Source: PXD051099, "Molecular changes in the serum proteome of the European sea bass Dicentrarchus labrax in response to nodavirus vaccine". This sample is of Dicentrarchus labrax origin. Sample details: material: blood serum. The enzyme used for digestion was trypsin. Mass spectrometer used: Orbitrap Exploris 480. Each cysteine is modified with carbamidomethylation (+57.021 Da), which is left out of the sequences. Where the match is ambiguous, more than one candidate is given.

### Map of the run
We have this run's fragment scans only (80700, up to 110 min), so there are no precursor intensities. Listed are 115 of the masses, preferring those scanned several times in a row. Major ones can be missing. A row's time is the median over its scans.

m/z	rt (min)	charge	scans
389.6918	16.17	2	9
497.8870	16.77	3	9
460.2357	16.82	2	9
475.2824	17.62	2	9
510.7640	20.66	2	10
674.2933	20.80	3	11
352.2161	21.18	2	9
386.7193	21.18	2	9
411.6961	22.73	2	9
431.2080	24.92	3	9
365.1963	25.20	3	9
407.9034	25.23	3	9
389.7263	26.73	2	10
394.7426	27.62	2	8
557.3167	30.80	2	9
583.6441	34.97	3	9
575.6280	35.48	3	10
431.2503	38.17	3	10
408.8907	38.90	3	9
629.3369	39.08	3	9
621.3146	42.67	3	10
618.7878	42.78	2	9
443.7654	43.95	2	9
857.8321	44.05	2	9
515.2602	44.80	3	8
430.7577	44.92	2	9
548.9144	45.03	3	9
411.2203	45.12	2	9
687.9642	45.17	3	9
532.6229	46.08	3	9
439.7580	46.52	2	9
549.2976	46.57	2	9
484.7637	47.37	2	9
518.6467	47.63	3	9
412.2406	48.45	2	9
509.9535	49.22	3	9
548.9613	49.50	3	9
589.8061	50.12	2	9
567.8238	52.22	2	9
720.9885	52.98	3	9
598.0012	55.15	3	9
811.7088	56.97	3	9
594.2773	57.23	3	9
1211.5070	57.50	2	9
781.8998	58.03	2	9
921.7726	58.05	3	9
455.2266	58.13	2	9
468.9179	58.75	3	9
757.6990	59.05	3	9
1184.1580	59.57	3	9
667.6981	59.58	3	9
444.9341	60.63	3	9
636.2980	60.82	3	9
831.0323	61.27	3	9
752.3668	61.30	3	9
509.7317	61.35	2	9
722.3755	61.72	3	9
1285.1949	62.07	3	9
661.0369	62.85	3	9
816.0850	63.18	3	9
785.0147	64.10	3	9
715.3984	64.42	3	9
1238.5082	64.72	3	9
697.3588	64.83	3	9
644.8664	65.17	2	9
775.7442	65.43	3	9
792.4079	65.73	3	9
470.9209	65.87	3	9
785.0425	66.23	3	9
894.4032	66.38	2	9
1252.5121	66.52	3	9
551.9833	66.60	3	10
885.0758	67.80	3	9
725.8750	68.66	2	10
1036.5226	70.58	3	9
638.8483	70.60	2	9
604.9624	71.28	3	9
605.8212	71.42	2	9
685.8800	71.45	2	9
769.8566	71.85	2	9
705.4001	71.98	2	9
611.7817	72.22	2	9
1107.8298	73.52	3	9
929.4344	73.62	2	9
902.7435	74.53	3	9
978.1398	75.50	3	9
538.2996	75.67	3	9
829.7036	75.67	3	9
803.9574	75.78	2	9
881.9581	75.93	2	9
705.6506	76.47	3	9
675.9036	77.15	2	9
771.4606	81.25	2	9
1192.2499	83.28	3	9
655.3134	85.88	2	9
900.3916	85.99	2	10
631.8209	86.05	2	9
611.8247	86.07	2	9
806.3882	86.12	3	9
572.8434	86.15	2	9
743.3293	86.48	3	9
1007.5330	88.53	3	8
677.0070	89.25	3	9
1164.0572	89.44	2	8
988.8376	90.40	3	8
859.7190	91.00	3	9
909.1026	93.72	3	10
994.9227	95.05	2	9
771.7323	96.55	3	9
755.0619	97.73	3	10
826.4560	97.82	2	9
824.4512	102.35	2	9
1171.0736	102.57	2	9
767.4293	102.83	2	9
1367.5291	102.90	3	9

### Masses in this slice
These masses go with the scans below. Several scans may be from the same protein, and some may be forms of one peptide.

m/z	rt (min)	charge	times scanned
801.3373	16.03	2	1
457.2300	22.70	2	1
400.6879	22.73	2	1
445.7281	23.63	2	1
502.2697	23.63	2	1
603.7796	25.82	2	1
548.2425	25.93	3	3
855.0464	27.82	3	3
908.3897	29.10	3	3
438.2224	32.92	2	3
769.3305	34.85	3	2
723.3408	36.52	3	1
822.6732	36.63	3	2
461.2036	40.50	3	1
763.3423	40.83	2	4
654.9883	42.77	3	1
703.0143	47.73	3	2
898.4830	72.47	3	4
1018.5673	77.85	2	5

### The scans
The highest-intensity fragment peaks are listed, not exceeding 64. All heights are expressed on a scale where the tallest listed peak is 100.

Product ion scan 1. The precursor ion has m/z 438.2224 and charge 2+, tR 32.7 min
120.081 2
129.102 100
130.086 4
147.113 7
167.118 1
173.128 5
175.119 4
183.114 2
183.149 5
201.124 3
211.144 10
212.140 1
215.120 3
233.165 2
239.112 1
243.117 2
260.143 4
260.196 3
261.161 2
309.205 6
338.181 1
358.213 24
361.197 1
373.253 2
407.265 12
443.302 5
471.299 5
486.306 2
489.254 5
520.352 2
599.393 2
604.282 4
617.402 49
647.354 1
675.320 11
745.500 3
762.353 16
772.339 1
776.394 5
Interpreted peaks: 175.119: y1 +R, 361.197: y2 +W, 489.254: y3 +Q, 604.282: y4 +D, 675.320: y5 +A, 762.353: y6 +S, 201.124: b2 +LS, 183.114: b2-H2O, 173.128: a2
Putative peptide: LSADQWR 0.90; ISADQWR 0.05
The I/L forms fit the peaks equally well.
From: a variant or close relative of Ig-like domain-containing protein (A0A8P4KJK4)
Apparently also in the isolation window: MKPIFIK (2+, m/z 438.77): 147.113: y1, 260.143: b2, 260.196: y2, 407.265: y3, 520.352: y4, 617.402: y5, 745.500: y6

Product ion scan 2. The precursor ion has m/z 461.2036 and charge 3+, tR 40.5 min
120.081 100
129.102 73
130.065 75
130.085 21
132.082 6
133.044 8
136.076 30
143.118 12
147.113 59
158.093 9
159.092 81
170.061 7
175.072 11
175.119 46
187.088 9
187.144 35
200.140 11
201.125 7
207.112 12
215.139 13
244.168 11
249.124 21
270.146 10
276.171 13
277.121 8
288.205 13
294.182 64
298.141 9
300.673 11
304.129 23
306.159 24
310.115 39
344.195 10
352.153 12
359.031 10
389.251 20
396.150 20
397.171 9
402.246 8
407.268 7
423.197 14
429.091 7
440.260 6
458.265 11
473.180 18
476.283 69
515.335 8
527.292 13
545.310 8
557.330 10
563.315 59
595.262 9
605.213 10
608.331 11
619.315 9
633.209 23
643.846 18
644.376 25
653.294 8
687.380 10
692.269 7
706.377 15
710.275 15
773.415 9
Interpreted peaks: 175.119: y1 +R, 288.205: y2 +L, 389.251: y3 +T, 476.283: y4 +S, 563.315: y5 +S, 310.115: b3 +DGH, 473.180: b4 +Y, 633.209: b5 +C, 158.093: y1-NH3, 545.310: y5-H2O, 605.213: a5, 133.044: immonium C(cam), 136.076: immonium Y, 159.092: immonium W
Putative peptide: DGHYCWSSTLR 0.99
From: a variant or close relative of Ig-like domain-containing protein (A0A8P4KJK4)

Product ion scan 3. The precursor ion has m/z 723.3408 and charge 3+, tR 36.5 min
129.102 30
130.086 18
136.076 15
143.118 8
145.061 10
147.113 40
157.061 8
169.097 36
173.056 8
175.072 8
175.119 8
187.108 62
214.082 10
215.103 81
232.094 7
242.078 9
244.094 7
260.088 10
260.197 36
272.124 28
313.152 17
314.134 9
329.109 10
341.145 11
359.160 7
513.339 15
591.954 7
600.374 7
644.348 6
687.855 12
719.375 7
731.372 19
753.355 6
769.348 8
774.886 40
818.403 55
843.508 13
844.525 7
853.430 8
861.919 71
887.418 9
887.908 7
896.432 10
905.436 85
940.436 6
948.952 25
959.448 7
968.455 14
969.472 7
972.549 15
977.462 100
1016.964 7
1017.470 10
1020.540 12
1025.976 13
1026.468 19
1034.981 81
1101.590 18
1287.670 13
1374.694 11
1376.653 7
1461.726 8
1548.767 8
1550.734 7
Interpreted peaks: 147.113: y1 +K, 260.197: y2 +L, 513.339: y5 +PGV, 600.374: y6 +S, 843.508: y8 +SR, 972.549: y9 +E, 1101.590: y10 +E, 1287.670: y11 +W, 1374.694: y12 +S, 687.855: y12²⁺, 1461.726: y13 +S, 731.372: y13²⁺, 1548.767: y14 +S, 774.886: y14²⁺, 818.403: y15²⁺ +S, 861.919: y16²⁺ +S, 905.436: y17²⁺ +S, 948.952: y18²⁺ +S, 977.462: y19²⁺ +G, 1034.981: y20²⁺ +D, 215.103: b2 +VD, 272.124: b3 +G, 359.160: b4 +S, 129.102: y1-H2O, 130.086: y1-NH3, 896.432: y17-H2O²⁺, 940.436: y18-NH3²⁺, 968.455: y19-H2O²⁺, 1025.976: y20-H2O²⁺, 1026.468: y20-NH3²⁺, 341.145: b4-H2O, 187.108: a2, 145.061: internal GS, 157.061: internal SS-H2O, 173.056: internal DG, 175.072: internal SS, 214.082: internal GSS-H2O, 232.094: internal GSS, 242.078: internal DGS-H2O, 260.088: internal DGS
Putative peptide: VDGSSSSSSSWEESRSPGVLK 0.99
From: a variant or close relative of Ig-like domain-containing protein (A0A8P4KJK4)

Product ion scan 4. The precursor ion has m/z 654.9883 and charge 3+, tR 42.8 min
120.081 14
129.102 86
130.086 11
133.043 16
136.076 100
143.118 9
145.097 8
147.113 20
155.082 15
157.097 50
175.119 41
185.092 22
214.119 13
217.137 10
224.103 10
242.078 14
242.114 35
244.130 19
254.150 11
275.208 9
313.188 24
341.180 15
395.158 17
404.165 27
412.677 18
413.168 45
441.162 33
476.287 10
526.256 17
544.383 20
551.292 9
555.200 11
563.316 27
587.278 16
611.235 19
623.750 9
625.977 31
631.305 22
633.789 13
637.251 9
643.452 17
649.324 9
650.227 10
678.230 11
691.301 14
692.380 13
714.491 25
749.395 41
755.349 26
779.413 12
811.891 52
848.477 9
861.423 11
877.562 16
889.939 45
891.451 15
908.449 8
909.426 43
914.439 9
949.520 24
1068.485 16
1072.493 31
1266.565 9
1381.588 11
Against scan 2, this peptide measures about 581.35 Da heavier. Shared peaks include that scan's y1, y4 and y5.
Interpreted peaks: 175.119: y1 +R, 476.287: y4 +STL, 563.316: y5 +S, 749.395: y6 +W, 909.426: y7 +C, 1072.493: y8 +Y, 1266.565: y10 +GH, 633.789: y10²⁺, 1381.588: y11 +D, 691.301: y11²⁺, 755.349: y12²⁺ +K, 811.891: y13²⁺ +L, 861.423: y14²⁺ +V, 889.939: y15²⁺ +G, 625.977: y16³⁺ +P, 185.092: b2 +SP, 242.114: b3 +G, 341.180: b4 +V, 224.103: b3-H2O, 157.097: a2, 214.119: a3, 313.188: a4, 155.082: internal PG, 244.130: internal KD, 254.150: internal PGV, 133.043: immonium C(cam), 136.076: immonium Y
Putative peptide: SPGVLKDGHYCWSSTLR 0.99
From: a variant or close relative of Ig-like domain-containing protein (A0A8P4KJK4)

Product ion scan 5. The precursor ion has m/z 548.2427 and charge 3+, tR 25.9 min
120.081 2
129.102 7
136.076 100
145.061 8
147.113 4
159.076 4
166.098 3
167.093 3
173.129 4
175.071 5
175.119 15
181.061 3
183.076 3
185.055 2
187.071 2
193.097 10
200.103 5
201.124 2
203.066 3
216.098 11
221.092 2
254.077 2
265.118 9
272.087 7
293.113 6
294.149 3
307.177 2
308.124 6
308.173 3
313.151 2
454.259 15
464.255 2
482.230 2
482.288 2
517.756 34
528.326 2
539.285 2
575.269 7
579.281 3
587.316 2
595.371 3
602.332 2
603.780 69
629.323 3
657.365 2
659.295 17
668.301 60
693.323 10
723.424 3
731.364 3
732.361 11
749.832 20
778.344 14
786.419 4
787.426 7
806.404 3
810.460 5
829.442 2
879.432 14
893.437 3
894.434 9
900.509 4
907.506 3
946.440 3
Interpreted peaks: 175.119: y1 +R, 517.756: y8²⁺, 575.269: y9²⁺ +D, 603.780: y10²⁺ +G, 668.301: y11²⁺ +E, 749.832: y12²⁺ +Y, 778.344: y13²⁺ +G, 145.061: b2 +SG, 308.124: b3 +Y, 528.326: y4-NH3, 657.365: y5-NH3, 946.440: y7-NH3, 659.295: y11-H2O²⁺, 159.076: internal EG-CO, 187.071: internal EG, 193.097: internal GY-CO, 221.092: internal GY, 265.118: internal YE-CO, 293.113: internal YE, 136.076: immonium Y
Putative peptide: SGYEGDACEETLRR 0.99
From: MACPF domain-containing protein (A0A8C4EN75)

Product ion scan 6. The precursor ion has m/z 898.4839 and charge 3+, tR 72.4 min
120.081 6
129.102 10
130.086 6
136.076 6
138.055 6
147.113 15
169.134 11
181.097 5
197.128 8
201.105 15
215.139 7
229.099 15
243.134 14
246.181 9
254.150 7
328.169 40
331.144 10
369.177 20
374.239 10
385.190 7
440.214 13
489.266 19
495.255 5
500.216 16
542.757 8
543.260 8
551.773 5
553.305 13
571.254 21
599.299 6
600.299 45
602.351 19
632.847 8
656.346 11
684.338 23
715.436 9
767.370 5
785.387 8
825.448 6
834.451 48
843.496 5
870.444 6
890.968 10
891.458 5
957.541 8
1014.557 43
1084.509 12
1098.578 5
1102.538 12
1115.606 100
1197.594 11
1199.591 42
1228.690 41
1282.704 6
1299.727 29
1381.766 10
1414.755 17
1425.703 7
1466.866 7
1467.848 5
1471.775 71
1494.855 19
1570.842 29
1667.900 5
Interpreted peaks: 147.113: y1 +K, 1102.538: y10, 551.773: y10²⁺, 1199.591: y11 +P, 600.299: y11²⁺, 243.134: b2 +LE, 1282.704: b12, 1381.766: b13 +V, 1494.855: b14 +L, 129.102: y1-H2O, 130.086: y1-NH3, 543.260: y10-NH3²⁺, 632.847: b12-H2O²⁺, 215.139: a2, 1466.866: a14, 369.177: internal PPSS
Putative peptide: LEIGSDVRPTLTVLPPSSEELQQGK 0.90
From: a variant or close relative of Ig-like domain-containing protein (A0A8P4KJK4)

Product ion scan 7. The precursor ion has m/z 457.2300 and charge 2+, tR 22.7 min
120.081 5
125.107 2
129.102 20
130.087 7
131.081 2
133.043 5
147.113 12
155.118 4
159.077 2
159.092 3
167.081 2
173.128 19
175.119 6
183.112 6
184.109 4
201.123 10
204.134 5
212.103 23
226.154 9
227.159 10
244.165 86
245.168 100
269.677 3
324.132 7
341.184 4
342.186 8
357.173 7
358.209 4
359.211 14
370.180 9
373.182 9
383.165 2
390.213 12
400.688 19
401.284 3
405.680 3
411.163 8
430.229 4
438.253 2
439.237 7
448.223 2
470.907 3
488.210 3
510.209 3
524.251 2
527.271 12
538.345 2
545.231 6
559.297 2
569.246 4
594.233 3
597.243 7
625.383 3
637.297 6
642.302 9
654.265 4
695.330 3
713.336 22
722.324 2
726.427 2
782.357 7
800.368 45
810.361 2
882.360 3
Interpreted peaks: 147.113: y1 +K, 204.134: y2 +G, 390.213: y3 +W, 527.271: y4 +H, 642.302: y5 +D, 713.336: y6 +A, 357.173: y6²⁺, 800.368: y7 +S, 400.688: y7²⁺, 201.123: b2 +LS, 524.251: b5 +ADH, 129.102: y1-H2O, 130.087: y1-NH3, 695.330: y6-H2O, 782.357: y7-H2O, 183.112: b2-H2O, 173.128: a2, 244.165: a3, 448.223: prec-H2O²⁺, 131.081: internal SA-CO, 159.077: internal SA, 324.132: internal ADH, 411.163: internal SADH, 510.209: internal ADHW, 159.092: immonium W
Putative peptide: LSADHWGK 0.99
From: a variant or close relative of Ig-like domain-containing protein (A0A8P4KJK4)

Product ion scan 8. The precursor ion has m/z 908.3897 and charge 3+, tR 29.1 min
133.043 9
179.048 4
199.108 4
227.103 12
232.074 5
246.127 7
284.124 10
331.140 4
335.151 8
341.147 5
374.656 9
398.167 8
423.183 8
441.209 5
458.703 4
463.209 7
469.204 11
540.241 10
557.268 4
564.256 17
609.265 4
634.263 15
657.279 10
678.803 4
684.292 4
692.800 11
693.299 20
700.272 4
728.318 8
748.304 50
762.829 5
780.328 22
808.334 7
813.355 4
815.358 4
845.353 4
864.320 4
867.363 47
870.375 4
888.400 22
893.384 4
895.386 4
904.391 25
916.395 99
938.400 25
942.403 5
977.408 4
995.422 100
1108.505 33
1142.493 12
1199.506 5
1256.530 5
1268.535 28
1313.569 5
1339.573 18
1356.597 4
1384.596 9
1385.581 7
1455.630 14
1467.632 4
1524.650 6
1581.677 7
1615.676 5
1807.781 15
Interpreted peaks: 179.048: y1 +C, 335.151: y2 +R, 463.209: y3 +Q, 564.256: y4 +T, 693.299: y5 +E, 780.328: y6 +S, 867.363: y7 +S, 938.400: y8 +A, 995.422: y9 +G, 1108.505: y10 +L, 1268.535: y11 +C, 1339.573: y12 +A, 1467.632: y14 +GA, 1524.650: y15 +G, 762.829: y15²⁺, 1581.677: y16 +G, 1807.781: y18 +PE, 904.391: y18²⁺, 634.263: b5, 748.304: b6 +N, 374.656: b6²⁺, 845.353: b7 +P, 423.183: b7²⁺, 916.395: b8 +A, 458.703: b8²⁺, 1142.493: b10 +PE, 1199.506: b11 +G, 1256.530: b12 +G, 657.279: b13²⁺ +G, 1384.596: b14 +A, 692.800: b14²⁺, 1455.630: b15 +A, 728.318: b15²⁺, 808.334: b16²⁺ +C, 893.384: b18²⁺ +LG, 977.408: y9-H2O, 895.386: y18-H2O²⁺, 684.292: b14-NH3²⁺, 888.400: a8, 1356.597: a14, 199.108: internal PE-CO, 227.103: internal PE, 232.074: internal AC, 284.124: internal PEG, 341.147: internal PEGG, 398.167: internal DNPA, 469.204: internal PEGGGA, 133.043: immonium C(cam)
Putative peptide: TRTCDNPAPEGGGAACLGASSETQRC 0.99
From: MACPF domain-containing protein (A0A8C4EN75)

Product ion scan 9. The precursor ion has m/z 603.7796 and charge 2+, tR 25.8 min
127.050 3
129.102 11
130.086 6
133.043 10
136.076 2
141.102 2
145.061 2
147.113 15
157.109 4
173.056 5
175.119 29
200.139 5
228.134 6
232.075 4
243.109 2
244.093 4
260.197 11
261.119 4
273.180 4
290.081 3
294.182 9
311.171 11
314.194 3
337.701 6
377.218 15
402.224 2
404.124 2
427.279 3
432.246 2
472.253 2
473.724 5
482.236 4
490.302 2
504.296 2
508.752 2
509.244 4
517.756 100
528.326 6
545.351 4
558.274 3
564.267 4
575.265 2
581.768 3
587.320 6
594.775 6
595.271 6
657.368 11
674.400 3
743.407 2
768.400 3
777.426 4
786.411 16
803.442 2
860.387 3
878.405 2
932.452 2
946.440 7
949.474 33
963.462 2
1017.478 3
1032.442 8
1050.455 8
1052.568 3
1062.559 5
Compared with scan 5, the neutral mass is about 436.16 Da lighter. Recurring here: that scan's y1, y8²⁺ and y9²⁺.
Interpreted peaks: 175.119: y1 +R, 545.351: y4 +TLR, 674.400: y5 +E, 337.701: y5²⁺, 803.442: y6 +E, 402.224: y6²⁺, 963.462: y7 +C, 482.236: y7²⁺, 517.756: y8²⁺ +A, 575.265: y9²⁺ +D, 173.056: b2 +GD, 244.093: b3 +A, 404.124: b4 +C, 1032.442: b9, 157.109: y1-H2O, 314.194: y2-NH3, 427.279: y3-NH3, 528.326: y4-NH3, 657.368: y5-NH3, 786.411: y6-NH3, 946.440: y7-NH3, 473.724: y7-NH3²⁺, 1017.478: y8-NH3, 508.752: y8-H2O²⁺, 509.244: y8-NH3²⁺, 145.061: a2, 594.775: prec-H2O²⁺, 595.271: prec-NH3²⁺, 232.075: internal AC, 290.081: internal CE, 133.043: immonium C(cam)
Putative peptide: GDACEETLRR 0.99
From: MACPF domain-containing protein (A0A8C4EN75)

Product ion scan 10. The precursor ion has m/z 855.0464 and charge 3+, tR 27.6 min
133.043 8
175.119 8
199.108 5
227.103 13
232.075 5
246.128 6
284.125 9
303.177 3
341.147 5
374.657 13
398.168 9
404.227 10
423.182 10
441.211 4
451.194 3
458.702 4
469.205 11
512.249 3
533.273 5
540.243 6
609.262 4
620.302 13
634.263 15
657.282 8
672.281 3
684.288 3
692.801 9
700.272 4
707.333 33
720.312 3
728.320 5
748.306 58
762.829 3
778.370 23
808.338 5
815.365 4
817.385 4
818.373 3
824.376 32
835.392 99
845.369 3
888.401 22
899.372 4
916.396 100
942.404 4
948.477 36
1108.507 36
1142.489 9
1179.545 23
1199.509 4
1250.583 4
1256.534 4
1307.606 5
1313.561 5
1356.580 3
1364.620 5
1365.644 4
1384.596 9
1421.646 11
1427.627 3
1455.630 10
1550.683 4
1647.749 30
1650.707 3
Compared with scan 8, the neutral mass is about 160.03 Da lighter. The peaks in common include scan 8's b11, b12, b13²⁺, b14, b14²⁺, b15, b15²⁺ and b16²⁺. Moved by the same mass: scan 8's y2 to 175.119 (y1 here), y3 to 303.177 (y2 here), y4 to 404.227 (y3 here), y5 to 533.273 (y4 here), y6 to 620.302 (y5 here).
Interpreted peaks: 175.119: y1 +R, 303.177: y2 +Q, 404.227: y3 +T, 533.273: y4 +E, 620.302: y5 +S, 707.333: y6 +S, 778.370: y7 +A, 835.392: y8 +G, 948.477: y9 +L, 1108.507: y10 +C, 1179.545: y11 +A, 1250.583: y12 +A, 1307.606: y13 +G, 1364.620: y14 +G, 1421.646: y15 +G, 1550.683: y16 +E, 1647.749: y17 +P, 824.376: y17²⁺, 634.263: b5, 748.306: b6 +N, 374.657: b6²⁺, 423.182: b7²⁺ +P, 916.396: b8 +A, 458.702: b8²⁺, 1142.489: b10 +PE, 1199.509: b11 +G, 1256.534: b12 +G, 1313.561: b13 +G, 657.282: b13²⁺, 1384.596: b14 +A, 692.801: b14²⁺, 1455.630: b15 +A, 728.320: b15²⁺, 808.338: b16²⁺ +C, 817.385: y8-H2O, 818.373: y8-NH3, 815.365: y17-H2O²⁺, 899.372: b8-NH3, 684.288: b14-NH3²⁺, 720.312: a6, 888.401: a8, 1427.627: a15, 199.108: internal PE-CO, 227.103: internal PE, 232.075: internal AC, 284.125: internal PEG, 341.147: internal PEGG, 398.168: internal DNPA, 469.205: internal PEGGGA, 133.043: immonium C(cam)
Putative peptide: TRTCDNPAPEGGGAACLGASSETQR 0.99
From: MACPF domain-containing protein (A0A8C4EN75)

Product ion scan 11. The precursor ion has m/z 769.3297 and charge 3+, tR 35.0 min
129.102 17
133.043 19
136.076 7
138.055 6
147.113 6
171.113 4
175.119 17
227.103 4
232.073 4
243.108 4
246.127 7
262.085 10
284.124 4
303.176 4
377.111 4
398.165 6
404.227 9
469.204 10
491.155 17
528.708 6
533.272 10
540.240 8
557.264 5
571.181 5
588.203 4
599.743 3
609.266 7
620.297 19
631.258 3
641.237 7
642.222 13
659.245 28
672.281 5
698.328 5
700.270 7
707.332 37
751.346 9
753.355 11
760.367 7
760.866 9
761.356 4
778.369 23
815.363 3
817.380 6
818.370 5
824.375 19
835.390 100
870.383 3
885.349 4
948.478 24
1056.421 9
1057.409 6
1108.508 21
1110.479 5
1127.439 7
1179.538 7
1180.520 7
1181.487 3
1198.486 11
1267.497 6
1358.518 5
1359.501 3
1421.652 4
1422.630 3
Compared with scan 10, this peptide measures about 257.15 Da lighter. Recurring here: scan 10's y6, y7, y8, y9, y10, y11, y15 and y17²⁺. Moved by the same mass: scan 10's b5 to 377.111 (b3 here), b6 to 491.155 (b4 here), b8 to 659.245 (b6 here), b10 to 885.349 (b8 here), b13 to 1056.421 (b11 here).
Interpreted peaks: 175.119: y1 +R, 303.176: y2 +Q, 404.227: y3 +T, 533.272: y4 +E, 620.297: y5 +S, 707.332: y6 +S, 778.369: y7 +A, 835.390: y8 +G, 948.478: y9 +L, 1108.508: y10 +C, 1179.538: y11 +A, 1421.652: y15, 824.375: y17²⁺ +PE, 262.085: b2 +TC, 377.111: b3 +D, 491.155: b4 +N, 588.203: b5 +P, 659.245: b6 +A, 885.349: b8 +PE, 1056.421: b11 +GGG, 1127.439: b12 +A, 1198.486: b13 +A, 1358.518: b14 +C, 760.367: y7-H2O, 761.356: y7-NH3, 817.380: y8-H2O, 818.370: y8-NH3, 815.363: y17-H2O²⁺, 571.181: b5-NH3, 641.237: b6-H2O, 642.222: b6-NH3, 171.113: internal LG, 227.103: internal PE, 232.073: internal AC, 243.108: internal GGGA, 284.124: internal PEG, 398.165: internal DNPA, 469.204: internal PEGGGA, 133.043: immonium C(cam)
Putative peptide: TCDNPAPEGGGAACLGASSETQR 0.99
From: MACPF domain-containing protein (A0A8C4EN75)

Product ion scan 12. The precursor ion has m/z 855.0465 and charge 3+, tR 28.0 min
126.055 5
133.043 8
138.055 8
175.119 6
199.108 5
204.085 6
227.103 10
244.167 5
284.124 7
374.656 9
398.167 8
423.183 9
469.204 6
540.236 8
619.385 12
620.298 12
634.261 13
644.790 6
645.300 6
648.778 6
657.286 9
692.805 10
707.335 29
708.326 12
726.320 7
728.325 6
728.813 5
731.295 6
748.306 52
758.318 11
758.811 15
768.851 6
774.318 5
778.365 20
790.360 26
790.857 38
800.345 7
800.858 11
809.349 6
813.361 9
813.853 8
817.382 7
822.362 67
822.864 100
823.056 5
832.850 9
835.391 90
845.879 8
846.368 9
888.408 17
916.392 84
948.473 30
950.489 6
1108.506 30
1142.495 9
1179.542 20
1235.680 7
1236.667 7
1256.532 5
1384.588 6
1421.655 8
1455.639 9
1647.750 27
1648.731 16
Same precursor as scan 10 and at about the same time. The peaks in common include that scan's y6, y7, y8, y9, y10, y11, y15 and y17.
Interpreted peaks: 175.119: y1 +R, 620.298: y5, 707.335: y6 +S, 778.365: y7 +A, 835.391: y8 +G, 948.473: y9 +L, 1108.506: y10 +C, 1179.542: y11 +A, 1421.655: y15, 1647.750: y17 +PE, 634.261: b5, 748.306: b6 +N, 374.656: b6²⁺, 423.183: b7²⁺ +P, 916.392: b8 +A, 1142.495: b10 +PE, 1256.532: b12 +GG, 657.286: b13²⁺ +G, 1384.588: b14 +A, 692.805: b14²⁺, 1455.639: b15 +A, 728.325: b15²⁺, 817.382: y8-H2O, 645.300: y13-H2O²⁺, 648.778: b13-NH3²⁺, 199.108: internal PE-CO, 227.103: internal PE, 284.124: internal PEG, 398.167: internal DNPA, 469.204: internal PEGGGA, 133.043: immonium C(cam)
Putative peptide: TRTCDNPAPEGGGAACLGASSETQR 0.99
From: MACPF domain-containing protein (A0A8C4EN75)

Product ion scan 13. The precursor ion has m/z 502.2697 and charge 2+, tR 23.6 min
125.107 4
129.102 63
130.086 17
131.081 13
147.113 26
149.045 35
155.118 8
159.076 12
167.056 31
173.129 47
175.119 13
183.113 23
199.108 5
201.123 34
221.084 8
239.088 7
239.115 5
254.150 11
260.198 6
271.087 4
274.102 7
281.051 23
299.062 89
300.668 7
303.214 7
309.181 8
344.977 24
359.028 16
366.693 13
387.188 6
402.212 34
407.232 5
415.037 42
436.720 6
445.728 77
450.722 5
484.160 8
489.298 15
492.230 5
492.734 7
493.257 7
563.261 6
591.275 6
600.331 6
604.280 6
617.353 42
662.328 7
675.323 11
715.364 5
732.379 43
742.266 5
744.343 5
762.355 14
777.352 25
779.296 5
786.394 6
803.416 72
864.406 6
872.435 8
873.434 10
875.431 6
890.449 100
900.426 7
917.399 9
Compared with scan 1, the neutral mass is about 128.09 Da heavier. Recurring here: scan 1's b2. Shifted by that mass: scan 1's y1 to 303.214 (y2 here), y2 to 489.298 (y3 here), y3 to 617.353 (y4 here), y4 to 732.379 (y5 here), y5 to 803.416 (y6 here).
Interpreted peaks: 147.113: y1 +K, 303.214: y2 +R, 489.298: y3 +W, 617.353: y4 +Q, 309.181: y4²⁺, 732.379: y5 +D, 366.693: y5²⁺, 803.416: y6 +A, 402.212: y6²⁺, 890.449: y7 +S, 445.728: y7²⁺, 201.123: b2 +LS, 387.188: b4 +AD, 129.102: y1-H2O, 130.086: y1-NH3, 600.331: y4-NH3, 300.668: y4-NH3²⁺, 786.394: y6-NH3, 872.435: y7-H2O, 436.720: y7-H2O²⁺, 183.113: b2-H2O, 254.150: b3-H2O, 173.129: a2, 131.081: internal SA-CO, 159.076: internal SA, 274.102: internal SAD
Putative peptide: LSADQWRK 0.90; ISADQWRK 0.05
The I/L forms fit the peaks equally well.
From: a variant or close relative of Ig-like domain-containing protein (A0A8P4KJK4)

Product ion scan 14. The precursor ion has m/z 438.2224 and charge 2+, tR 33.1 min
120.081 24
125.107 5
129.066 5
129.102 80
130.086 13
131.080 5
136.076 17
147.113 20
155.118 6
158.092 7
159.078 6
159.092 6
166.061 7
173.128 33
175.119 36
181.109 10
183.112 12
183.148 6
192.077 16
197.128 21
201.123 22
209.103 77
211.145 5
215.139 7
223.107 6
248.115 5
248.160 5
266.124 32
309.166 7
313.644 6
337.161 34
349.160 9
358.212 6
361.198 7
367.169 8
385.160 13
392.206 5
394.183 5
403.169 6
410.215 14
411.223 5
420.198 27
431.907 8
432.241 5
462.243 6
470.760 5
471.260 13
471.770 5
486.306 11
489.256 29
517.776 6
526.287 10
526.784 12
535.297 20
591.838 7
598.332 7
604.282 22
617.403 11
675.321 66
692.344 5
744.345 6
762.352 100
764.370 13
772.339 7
The same precursor as scan 1 and at about the same time. Recurring here: scan 1's b2, y1, y2, y3, y4, y5 and y6.
Interpreted peaks: 175.119: y1 +R, 361.198: y2 +W, 489.256: y3 +Q, 604.282: y4 +D, 675.321: y5 +A, 762.352: y6 +S, 201.123: b2 +LS, 158.092: y1-NH3, 744.345: y6-H2O, 183.112: b2-H2O, 173.128: a2, 159.092: immonium W
Putative peptide: LSADQWR 0.90; ISADQWR 0.05
The I/L forms fit the peaks equally well.
From: a variant or close relative of Ig-like domain-containing protein (A0A8P4KJK4)

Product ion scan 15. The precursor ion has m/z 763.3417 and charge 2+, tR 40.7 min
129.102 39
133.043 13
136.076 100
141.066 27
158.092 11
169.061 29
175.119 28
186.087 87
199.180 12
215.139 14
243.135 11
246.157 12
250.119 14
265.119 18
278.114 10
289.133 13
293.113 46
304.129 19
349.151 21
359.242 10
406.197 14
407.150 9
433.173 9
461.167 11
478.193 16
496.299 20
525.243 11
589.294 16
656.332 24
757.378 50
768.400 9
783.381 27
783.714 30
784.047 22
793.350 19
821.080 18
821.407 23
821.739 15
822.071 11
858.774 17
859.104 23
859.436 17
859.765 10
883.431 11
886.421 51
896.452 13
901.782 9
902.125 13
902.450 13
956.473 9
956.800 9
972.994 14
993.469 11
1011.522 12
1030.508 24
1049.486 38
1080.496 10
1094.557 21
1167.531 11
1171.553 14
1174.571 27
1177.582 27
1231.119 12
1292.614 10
Interpreted peaks: 175.119: y1 +R, 793.350: y6, 993.469: y8 +SI, 1080.496: y9 +S, 1167.531: y10 +S, 158.092: y1-NH3
Putative peptide: VDGSSSSISWEESR 0.90
From: a variant or close relative of Ig-like domain-containing protein (A0A8P4KJK4)

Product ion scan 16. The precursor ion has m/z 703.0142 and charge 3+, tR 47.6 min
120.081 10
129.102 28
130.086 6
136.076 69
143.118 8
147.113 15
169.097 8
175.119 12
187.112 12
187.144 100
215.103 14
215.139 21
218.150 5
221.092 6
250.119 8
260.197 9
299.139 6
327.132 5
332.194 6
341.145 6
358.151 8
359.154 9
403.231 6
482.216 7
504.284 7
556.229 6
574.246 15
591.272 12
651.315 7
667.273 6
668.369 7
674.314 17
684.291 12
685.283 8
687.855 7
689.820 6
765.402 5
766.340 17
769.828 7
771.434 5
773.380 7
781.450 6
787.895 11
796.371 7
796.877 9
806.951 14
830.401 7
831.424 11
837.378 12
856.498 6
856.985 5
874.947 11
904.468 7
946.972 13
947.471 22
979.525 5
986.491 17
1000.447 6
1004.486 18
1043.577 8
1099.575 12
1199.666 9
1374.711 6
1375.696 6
Interpreted peaks: 147.113: y1 +K, 260.197: y2 +L, 1374.711: y12, 687.855: y12²⁺, 831.424: y15²⁺ +SSI, 874.947: y16²⁺ +S, 946.972: y18²⁺ +GS, 1004.486: y19²⁺ +D, 215.103: b2 +VD, 359.154: b4 +GS, 129.102: y1-H2O, 130.086: y1-NH3, 341.145: b4-H2O, 837.378: b16-H2O²⁺, 947.471: y18²⁺+i
Putative peptide: VDGSSSSISWEESRSPGVLK 0.90
From: a variant or close relative of Ig-like domain-containing protein (A0A8P4KJK4)

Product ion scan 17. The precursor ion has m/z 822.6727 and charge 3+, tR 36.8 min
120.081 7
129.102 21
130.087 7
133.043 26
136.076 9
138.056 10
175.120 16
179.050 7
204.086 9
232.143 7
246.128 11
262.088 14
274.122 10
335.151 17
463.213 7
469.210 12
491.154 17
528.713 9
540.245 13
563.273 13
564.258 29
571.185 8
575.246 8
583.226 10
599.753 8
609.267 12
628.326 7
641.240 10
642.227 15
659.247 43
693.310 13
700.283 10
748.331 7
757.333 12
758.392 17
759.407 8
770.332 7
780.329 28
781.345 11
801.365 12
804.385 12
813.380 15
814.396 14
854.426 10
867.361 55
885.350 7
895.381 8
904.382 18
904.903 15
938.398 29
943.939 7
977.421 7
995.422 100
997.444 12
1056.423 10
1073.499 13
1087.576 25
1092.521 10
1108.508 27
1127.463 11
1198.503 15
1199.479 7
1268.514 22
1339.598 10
Against scan 11, this peptide measures about 160.03 Da heavier. Shared peaks include scan 11's b2, b4, b6, b8, b11, b12 and b13. Shifted by that mass: that scan's y1 to 335.151 (y2 here), y2 to 463.213 (y3 here), y3 to 564.258 (y4 here), y4 to 693.310 (y5 here), y5 to 780.329 (y6 here).
Interpreted peaks: 179.050: y1 +C, 335.151: y2 +R, 463.213: y3 +Q, 564.258: y4 +T, 693.310: y5 +E, 780.329: y6 +S, 867.361: y7 +S, 938.398: y8 +A, 995.422: y9 +G, 1108.508: y10 +L, 1268.514: y11 +C, 1339.598: y12 +A, 904.382: y18²⁺, 262.088: b2 +TC, 491.154: b4 +DN, 659.247: b6 +PA, 885.350: b8 +PE, 1056.423: b11 +GGG, 1127.463: b12 +A, 1198.503: b13 +A, 274.122: y4-NH3²⁺, 977.421: y9-H2O, 895.381: y18-H2O²⁺, 571.185: b5-NH3, 641.240: b6-H2O, 642.227: b6-NH3, 133.043: immonium C(cam)
Putative peptide: TCDNPAPEGGGAACLGASSETQRC 0.99
From: MACPF domain-containing protein (A0A8C4EN75)

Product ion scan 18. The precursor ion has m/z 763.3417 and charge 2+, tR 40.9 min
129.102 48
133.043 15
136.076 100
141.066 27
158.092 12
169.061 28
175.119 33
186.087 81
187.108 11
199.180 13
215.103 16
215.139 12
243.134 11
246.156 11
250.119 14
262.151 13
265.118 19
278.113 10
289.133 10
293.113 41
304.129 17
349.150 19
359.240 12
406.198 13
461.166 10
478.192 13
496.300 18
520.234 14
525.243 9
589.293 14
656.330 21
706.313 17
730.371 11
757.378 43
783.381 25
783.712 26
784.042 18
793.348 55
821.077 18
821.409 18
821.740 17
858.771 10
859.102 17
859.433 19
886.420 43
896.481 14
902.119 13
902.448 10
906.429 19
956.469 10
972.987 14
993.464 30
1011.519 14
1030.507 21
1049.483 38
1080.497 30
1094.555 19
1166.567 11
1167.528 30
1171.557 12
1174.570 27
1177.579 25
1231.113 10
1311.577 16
Same precursor as scan 15 and at about the same time. Recurring here: scan 15's y1, y6, y8, y9 and y10.
Interpreted peaks: 175.119: y1 +R, 262.151: y2 +S, 520.234: y4 +EE, 706.313: y5 +W, 793.348: y6 +S, 906.429: y7 +I, 993.464: y8 +S, 1080.497: y9 +S, 1167.528: y10 +S, 1311.577: y12 +GS, 215.103: b2 +VD, 158.092: y1-NH3, 187.108: a2
Putative peptide: VDGSSSSISWEESR 0.99
From: a variant or close relative of Ig-like domain-containing protein (A0A8P4KJK4)

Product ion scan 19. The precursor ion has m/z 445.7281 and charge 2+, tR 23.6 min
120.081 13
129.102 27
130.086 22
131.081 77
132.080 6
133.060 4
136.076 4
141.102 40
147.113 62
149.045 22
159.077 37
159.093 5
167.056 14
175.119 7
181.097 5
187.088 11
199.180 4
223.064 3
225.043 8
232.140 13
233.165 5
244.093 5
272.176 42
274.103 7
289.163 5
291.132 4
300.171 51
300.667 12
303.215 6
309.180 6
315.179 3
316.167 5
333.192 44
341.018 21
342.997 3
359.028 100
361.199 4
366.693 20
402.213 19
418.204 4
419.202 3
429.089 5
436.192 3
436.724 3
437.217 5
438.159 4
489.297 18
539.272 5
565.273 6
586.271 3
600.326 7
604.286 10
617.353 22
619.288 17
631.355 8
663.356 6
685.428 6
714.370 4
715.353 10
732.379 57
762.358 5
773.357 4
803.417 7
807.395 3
Against scan 13, this peptide measures about 113.08 Da lighter. The peaks in common include that scan's y2, y3, y4, y4²⁺, y5, y5²⁺, y6 and y6²⁺. Moved by the same mass: scan 13's b4 to 274.103 (b3 here).
Interpreted peaks: 147.113: y1 +K, 303.215: y2 +R, 489.297: y3 +W, 617.353: y4 +Q, 309.180: y4²⁺, 732.379: y5 +D, 366.693: y5²⁺, 803.417: y6 +A, 402.213: y6²⁺, 159.077: b2 +SA, 274.103: b3 +D, 129.102: y1-H2O, 130.086: y1-NH3, 600.326: y4-NH3, 300.667: y4-NH3²⁺, 714.370: y5-H2O, 715.353: y5-NH3, 131.081: a2, 436.724: prec-H2O²⁺, 437.217: prec-NH3²⁺, 244.093: internal DQ, 586.271: internal DQWR, 159.093: immonium W
Putative peptide: SADQWRK 0.99
From: a variant or close relative of Ig-like domain-containing protein (A0A8P4KJK4)

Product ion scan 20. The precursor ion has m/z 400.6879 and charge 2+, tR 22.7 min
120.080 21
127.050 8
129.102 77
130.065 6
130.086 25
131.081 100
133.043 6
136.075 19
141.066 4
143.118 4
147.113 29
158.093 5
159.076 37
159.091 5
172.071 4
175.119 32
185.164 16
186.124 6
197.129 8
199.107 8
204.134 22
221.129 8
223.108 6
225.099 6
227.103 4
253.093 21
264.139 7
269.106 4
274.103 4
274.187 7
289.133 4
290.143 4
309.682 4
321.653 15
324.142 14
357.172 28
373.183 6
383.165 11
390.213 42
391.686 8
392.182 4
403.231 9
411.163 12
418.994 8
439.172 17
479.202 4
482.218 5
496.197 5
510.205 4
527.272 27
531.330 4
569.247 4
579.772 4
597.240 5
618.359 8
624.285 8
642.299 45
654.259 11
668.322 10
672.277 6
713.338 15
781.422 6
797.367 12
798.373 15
Against scan 7, this peptide measures about 113.08 Da lighter. Shared peaks include that scan's y1, y2, y3, y4, y5, y6 and y6²⁺. Moved by the same mass: that scan's b5 to 411.163 (b4 here).
Interpreted peaks: 147.113: y1 +K, 204.134: y2 +G, 390.213: y3 +W, 527.272: y4 +H, 264.139: y4²⁺, 642.299: y5 +D, 321.653: y5²⁺, 713.338: y6 +A, 357.172: y6²⁺, 159.076: b2 +SA, 274.103: b3 +D, 411.163: b4 +H, 597.240: b5 +W, 654.259: b6 +G, 129.102: y1-H2O, 130.086: y1-NH3, 186.124: y2-H2O, 373.183: y3-NH3, 624.285: y5-H2O, 141.066: b2-H2O, 131.081: a2, 383.165: a4, 569.247: a5, 391.686: prec-H2O²⁺, 225.099: internal DH-CO, 253.093: internal DH, 324.142: internal HW, 439.172: internal DHW, 510.205: internal ADHW, 159.091: immonium W
Putative peptide: SADHWGK 0.99
From: a variant or close relative of Ig-like domain-containing protein (A0A8P4KJK4)

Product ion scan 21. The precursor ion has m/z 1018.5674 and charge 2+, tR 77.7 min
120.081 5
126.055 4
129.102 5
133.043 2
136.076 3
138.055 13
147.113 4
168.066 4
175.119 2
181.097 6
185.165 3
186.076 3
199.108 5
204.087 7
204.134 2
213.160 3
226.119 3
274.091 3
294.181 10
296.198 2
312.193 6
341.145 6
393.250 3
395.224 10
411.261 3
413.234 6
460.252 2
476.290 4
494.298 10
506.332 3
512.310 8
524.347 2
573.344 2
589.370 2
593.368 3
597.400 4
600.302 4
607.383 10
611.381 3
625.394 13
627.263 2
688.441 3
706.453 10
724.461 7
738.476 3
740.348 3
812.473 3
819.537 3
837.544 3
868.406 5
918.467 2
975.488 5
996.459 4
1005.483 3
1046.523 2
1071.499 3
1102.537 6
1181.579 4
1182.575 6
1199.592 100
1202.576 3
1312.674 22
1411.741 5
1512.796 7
Interpreted peaks: 147.113: y1 +K, 204.134: y2 +G, 460.252: y4 +QQ, 573.344: y5 +L, 1005.483: y9, 1102.537: y10 +P, 1199.592: y11 +P, 600.302: y11²⁺, 1312.674: y12 +L, 1411.741: y13 +V, 1512.796: y14 +T, 213.160: b2 +VL, 411.261: b4 +PT, 524.347: b5 +L, 625.394: b6 +T, 724.461: b7 +V, 837.544: b8 +L, 129.102: y1-H2O, 1181.579: y11-H2O, 1182.575: y11-NH3, 393.250: b4-H2O, 506.332: b5-H2O, 607.383: b6-H2O, 706.453: b7-H2O, 819.537: b8-H2O, 185.165: a2, 597.400: a6, 181.097: internal PT-H2O, 199.108: internal PT, 294.181: internal LPT-H2O, 312.193: internal LPT, 512.310: internal PTLTV, 627.263: internal PPSSEE
Putative peptide: VLPTLTVLPPSSEELQQGK 0.99
From: a variant or close relative of Ig-like domain-containing protein (A0A8P4KJK4)

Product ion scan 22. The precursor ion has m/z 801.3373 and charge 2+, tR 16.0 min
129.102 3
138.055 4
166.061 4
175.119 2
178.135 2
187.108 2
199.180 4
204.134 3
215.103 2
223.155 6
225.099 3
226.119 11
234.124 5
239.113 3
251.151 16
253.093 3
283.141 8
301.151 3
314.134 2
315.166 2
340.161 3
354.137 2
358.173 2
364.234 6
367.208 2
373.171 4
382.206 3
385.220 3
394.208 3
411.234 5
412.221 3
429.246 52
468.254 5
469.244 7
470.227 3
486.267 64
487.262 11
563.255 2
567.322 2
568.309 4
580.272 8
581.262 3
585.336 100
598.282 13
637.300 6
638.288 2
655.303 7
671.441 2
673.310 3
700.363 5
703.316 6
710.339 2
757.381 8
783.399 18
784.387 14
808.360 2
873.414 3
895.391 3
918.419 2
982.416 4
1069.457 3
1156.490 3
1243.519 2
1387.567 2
Interpreted peaks: 175.119: y1 +R, 808.360: y6, 895.391: y7 +S, 982.416: y8 +S, 1069.457: y9 +S, 1156.490: y10 +S, 1243.519: y11 +S, 1387.567: y13 +GS, 215.103: b2 +VD, 703.316: y5-H2O, 187.108: a2
Putative peptide: VDGSSSSSSSW[+15.9949]EQSR 0.35
From: a variant or close relative of Ig-like domain-containing protein (A0A8P4KJK4), if the peptide is right

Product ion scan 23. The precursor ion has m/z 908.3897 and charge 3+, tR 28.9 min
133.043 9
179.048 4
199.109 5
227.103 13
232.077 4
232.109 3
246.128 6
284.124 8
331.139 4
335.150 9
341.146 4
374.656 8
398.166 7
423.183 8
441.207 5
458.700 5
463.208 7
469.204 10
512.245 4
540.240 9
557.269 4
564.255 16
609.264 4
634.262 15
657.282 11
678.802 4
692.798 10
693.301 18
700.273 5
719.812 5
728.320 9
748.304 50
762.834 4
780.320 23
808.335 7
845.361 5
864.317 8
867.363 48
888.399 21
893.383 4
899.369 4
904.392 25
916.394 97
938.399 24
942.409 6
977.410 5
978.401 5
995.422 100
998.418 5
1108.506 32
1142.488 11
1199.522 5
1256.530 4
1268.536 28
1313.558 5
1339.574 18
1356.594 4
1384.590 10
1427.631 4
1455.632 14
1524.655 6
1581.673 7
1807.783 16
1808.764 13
Same precursor as scan 8 and at about the same time. The peaks in common include that scan's y10, y11, y12, y15, y15²⁺, y16, y18 and y18²⁺.
Interpreted peaks: 179.048: y1 +C, 335.150: y2 +R, 463.208: y3 +Q, 232.109: y3²⁺, 564.255: y4 +T, 693.301: y5 +E, 867.363: y7 +SS, 938.399: y8 +A, 995.422: y9 +G, 1108.506: y10 +L, 1268.536: y11 +C, 1339.574: y12 +A, 1524.655: y15 +GGA, 762.834: y15²⁺, 1581.673: y16 +G, 1807.783: y18 +PE, 904.392: y18²⁺, 634.262: b5, 748.304: b6 +N, 374.656: b6²⁺, 845.361: b7 +P, 423.183: b7²⁺, 916.394: b8 +A, 458.700: b8²⁺, 1142.488: b10 +PE, 1199.522: b11 +G, 1256.530: b12 +G, 1313.558: b13 +G, 657.282: b13²⁺, 1384.590: b14 +A, 692.798: b14²⁺, 1455.632: b15 +A, 728.320: b15²⁺, 808.335: b16²⁺ +C, 893.383: b18²⁺ +LG, 977.410: y9-H2O, 978.401: y9-NH3, 899.369: b8-NH3, 719.812: b15-NH3²⁺, 888.399: a8, 1356.594: a14, 1427.631: a15, 199.109: internal PE-CO, 227.103: internal PE, 232.077: internal AC, 284.124: internal PEG, 341.146: internal PEGG, 398.166: internal DNPA, 469.204: internal PEGGGA, 133.043: immonium C(cam)
Putative peptide: TRTCDNPAPEGGGAACLGASSETQRC 0.99
From: MACPF domain-containing protein (A0A8C4EN75)

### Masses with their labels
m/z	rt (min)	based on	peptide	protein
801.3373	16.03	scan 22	VDGSSSSSSSW[+15.9949]EQSR (only a guess)	a variant or close relative of Ig-like domain-containing protein (A0A8P4KJK4), if the peptide is right
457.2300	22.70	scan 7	LSADHWGK	a variant or close relative of Ig-like domain-containing protein (A0A8P4KJK4)
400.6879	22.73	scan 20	SADHWGK	a variant or close relative of Ig-like domain-containing protein (A0A8P4KJK4)
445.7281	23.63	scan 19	SADQWRK	a variant or close relative of Ig-like domain-containing protein (A0A8P4KJK4)
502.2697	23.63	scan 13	LSADQWRK	a variant or close relative of Ig-like domain-containing protein (A0A8P4KJK4)
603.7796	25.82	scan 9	GDACEETLRR	MACPF domain-containing protein (A0A8C4EN75)
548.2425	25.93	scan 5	SGYEGDACEETLRR	MACPF domain-containing protein (A0A8C4EN75)
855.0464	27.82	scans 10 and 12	TRTCDNPAPEGGGAACLGASSETQR	MACPF domain-containing protein (A0A8C4EN75)
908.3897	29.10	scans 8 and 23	TRTCDNPAPEGGGAACLGASSETQRC	MACPF domain-containing protein (A0A8C4EN75)
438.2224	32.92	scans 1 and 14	LSADQWR	a variant or close relative of Ig-like domain-containing protein (A0A8P4KJK4)
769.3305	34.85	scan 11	TCDNPAPEGGGAACLGASSETQR	MACPF domain-containing protein (A0A8C4EN75)
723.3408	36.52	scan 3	VDGSSSSSSSWEESRSPGVLK	a variant or close relative of Ig-like domain-containing protein (A0A8P4KJK4)
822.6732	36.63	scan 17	TCDNPAPEGGGAACLGASSETQRC	MACPF domain-containing protein (A0A8C4EN75)
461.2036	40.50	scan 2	DGHYCWSSTLR	a variant or close relative of Ig-like domain-containing protein (A0A8P4KJK4)
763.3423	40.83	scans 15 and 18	VDGSSSSISWEESR	a variant or close relative of Ig-like domain-containing protein (A0A8P4KJK4)
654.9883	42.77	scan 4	SPGVLKDGHYCWSSTLR	a variant or close relative of Ig-like domain-containing protein (A0A8P4KJK4)
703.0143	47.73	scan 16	VDGSSSSISWEESRSPGVLK	a variant or close relative of Ig-like domain-containing protein (A0A8P4KJK4)
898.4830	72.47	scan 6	LEIGSDVRPTLTVLPPSSEELQQGK	a variant or close relative of Ig-like domain-containing protein (A0A8P4KJK4)
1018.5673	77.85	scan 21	VLPTLTVLPPSSEELQQGK	a variant or close relative of Ig-like domain-containing protein (A0A8P4KJK4)

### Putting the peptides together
- Scans 1, 2, 3, 4, 6, 7, 13, 14, 15, 16, 18, 19, 20 and 21: 12 peptides of Ig-like domain-containing protein (A0A8P4KJK4) or of its close relatives. Scan 22 may belong here too.
- Scans 5, 8, 9, 10, 11, 12, 17 and 23: 6 peptides of MACPF domain-containing protein (A0A8C4EN75). These scans cover residues 481-494 and 519-544 of its 544 residues.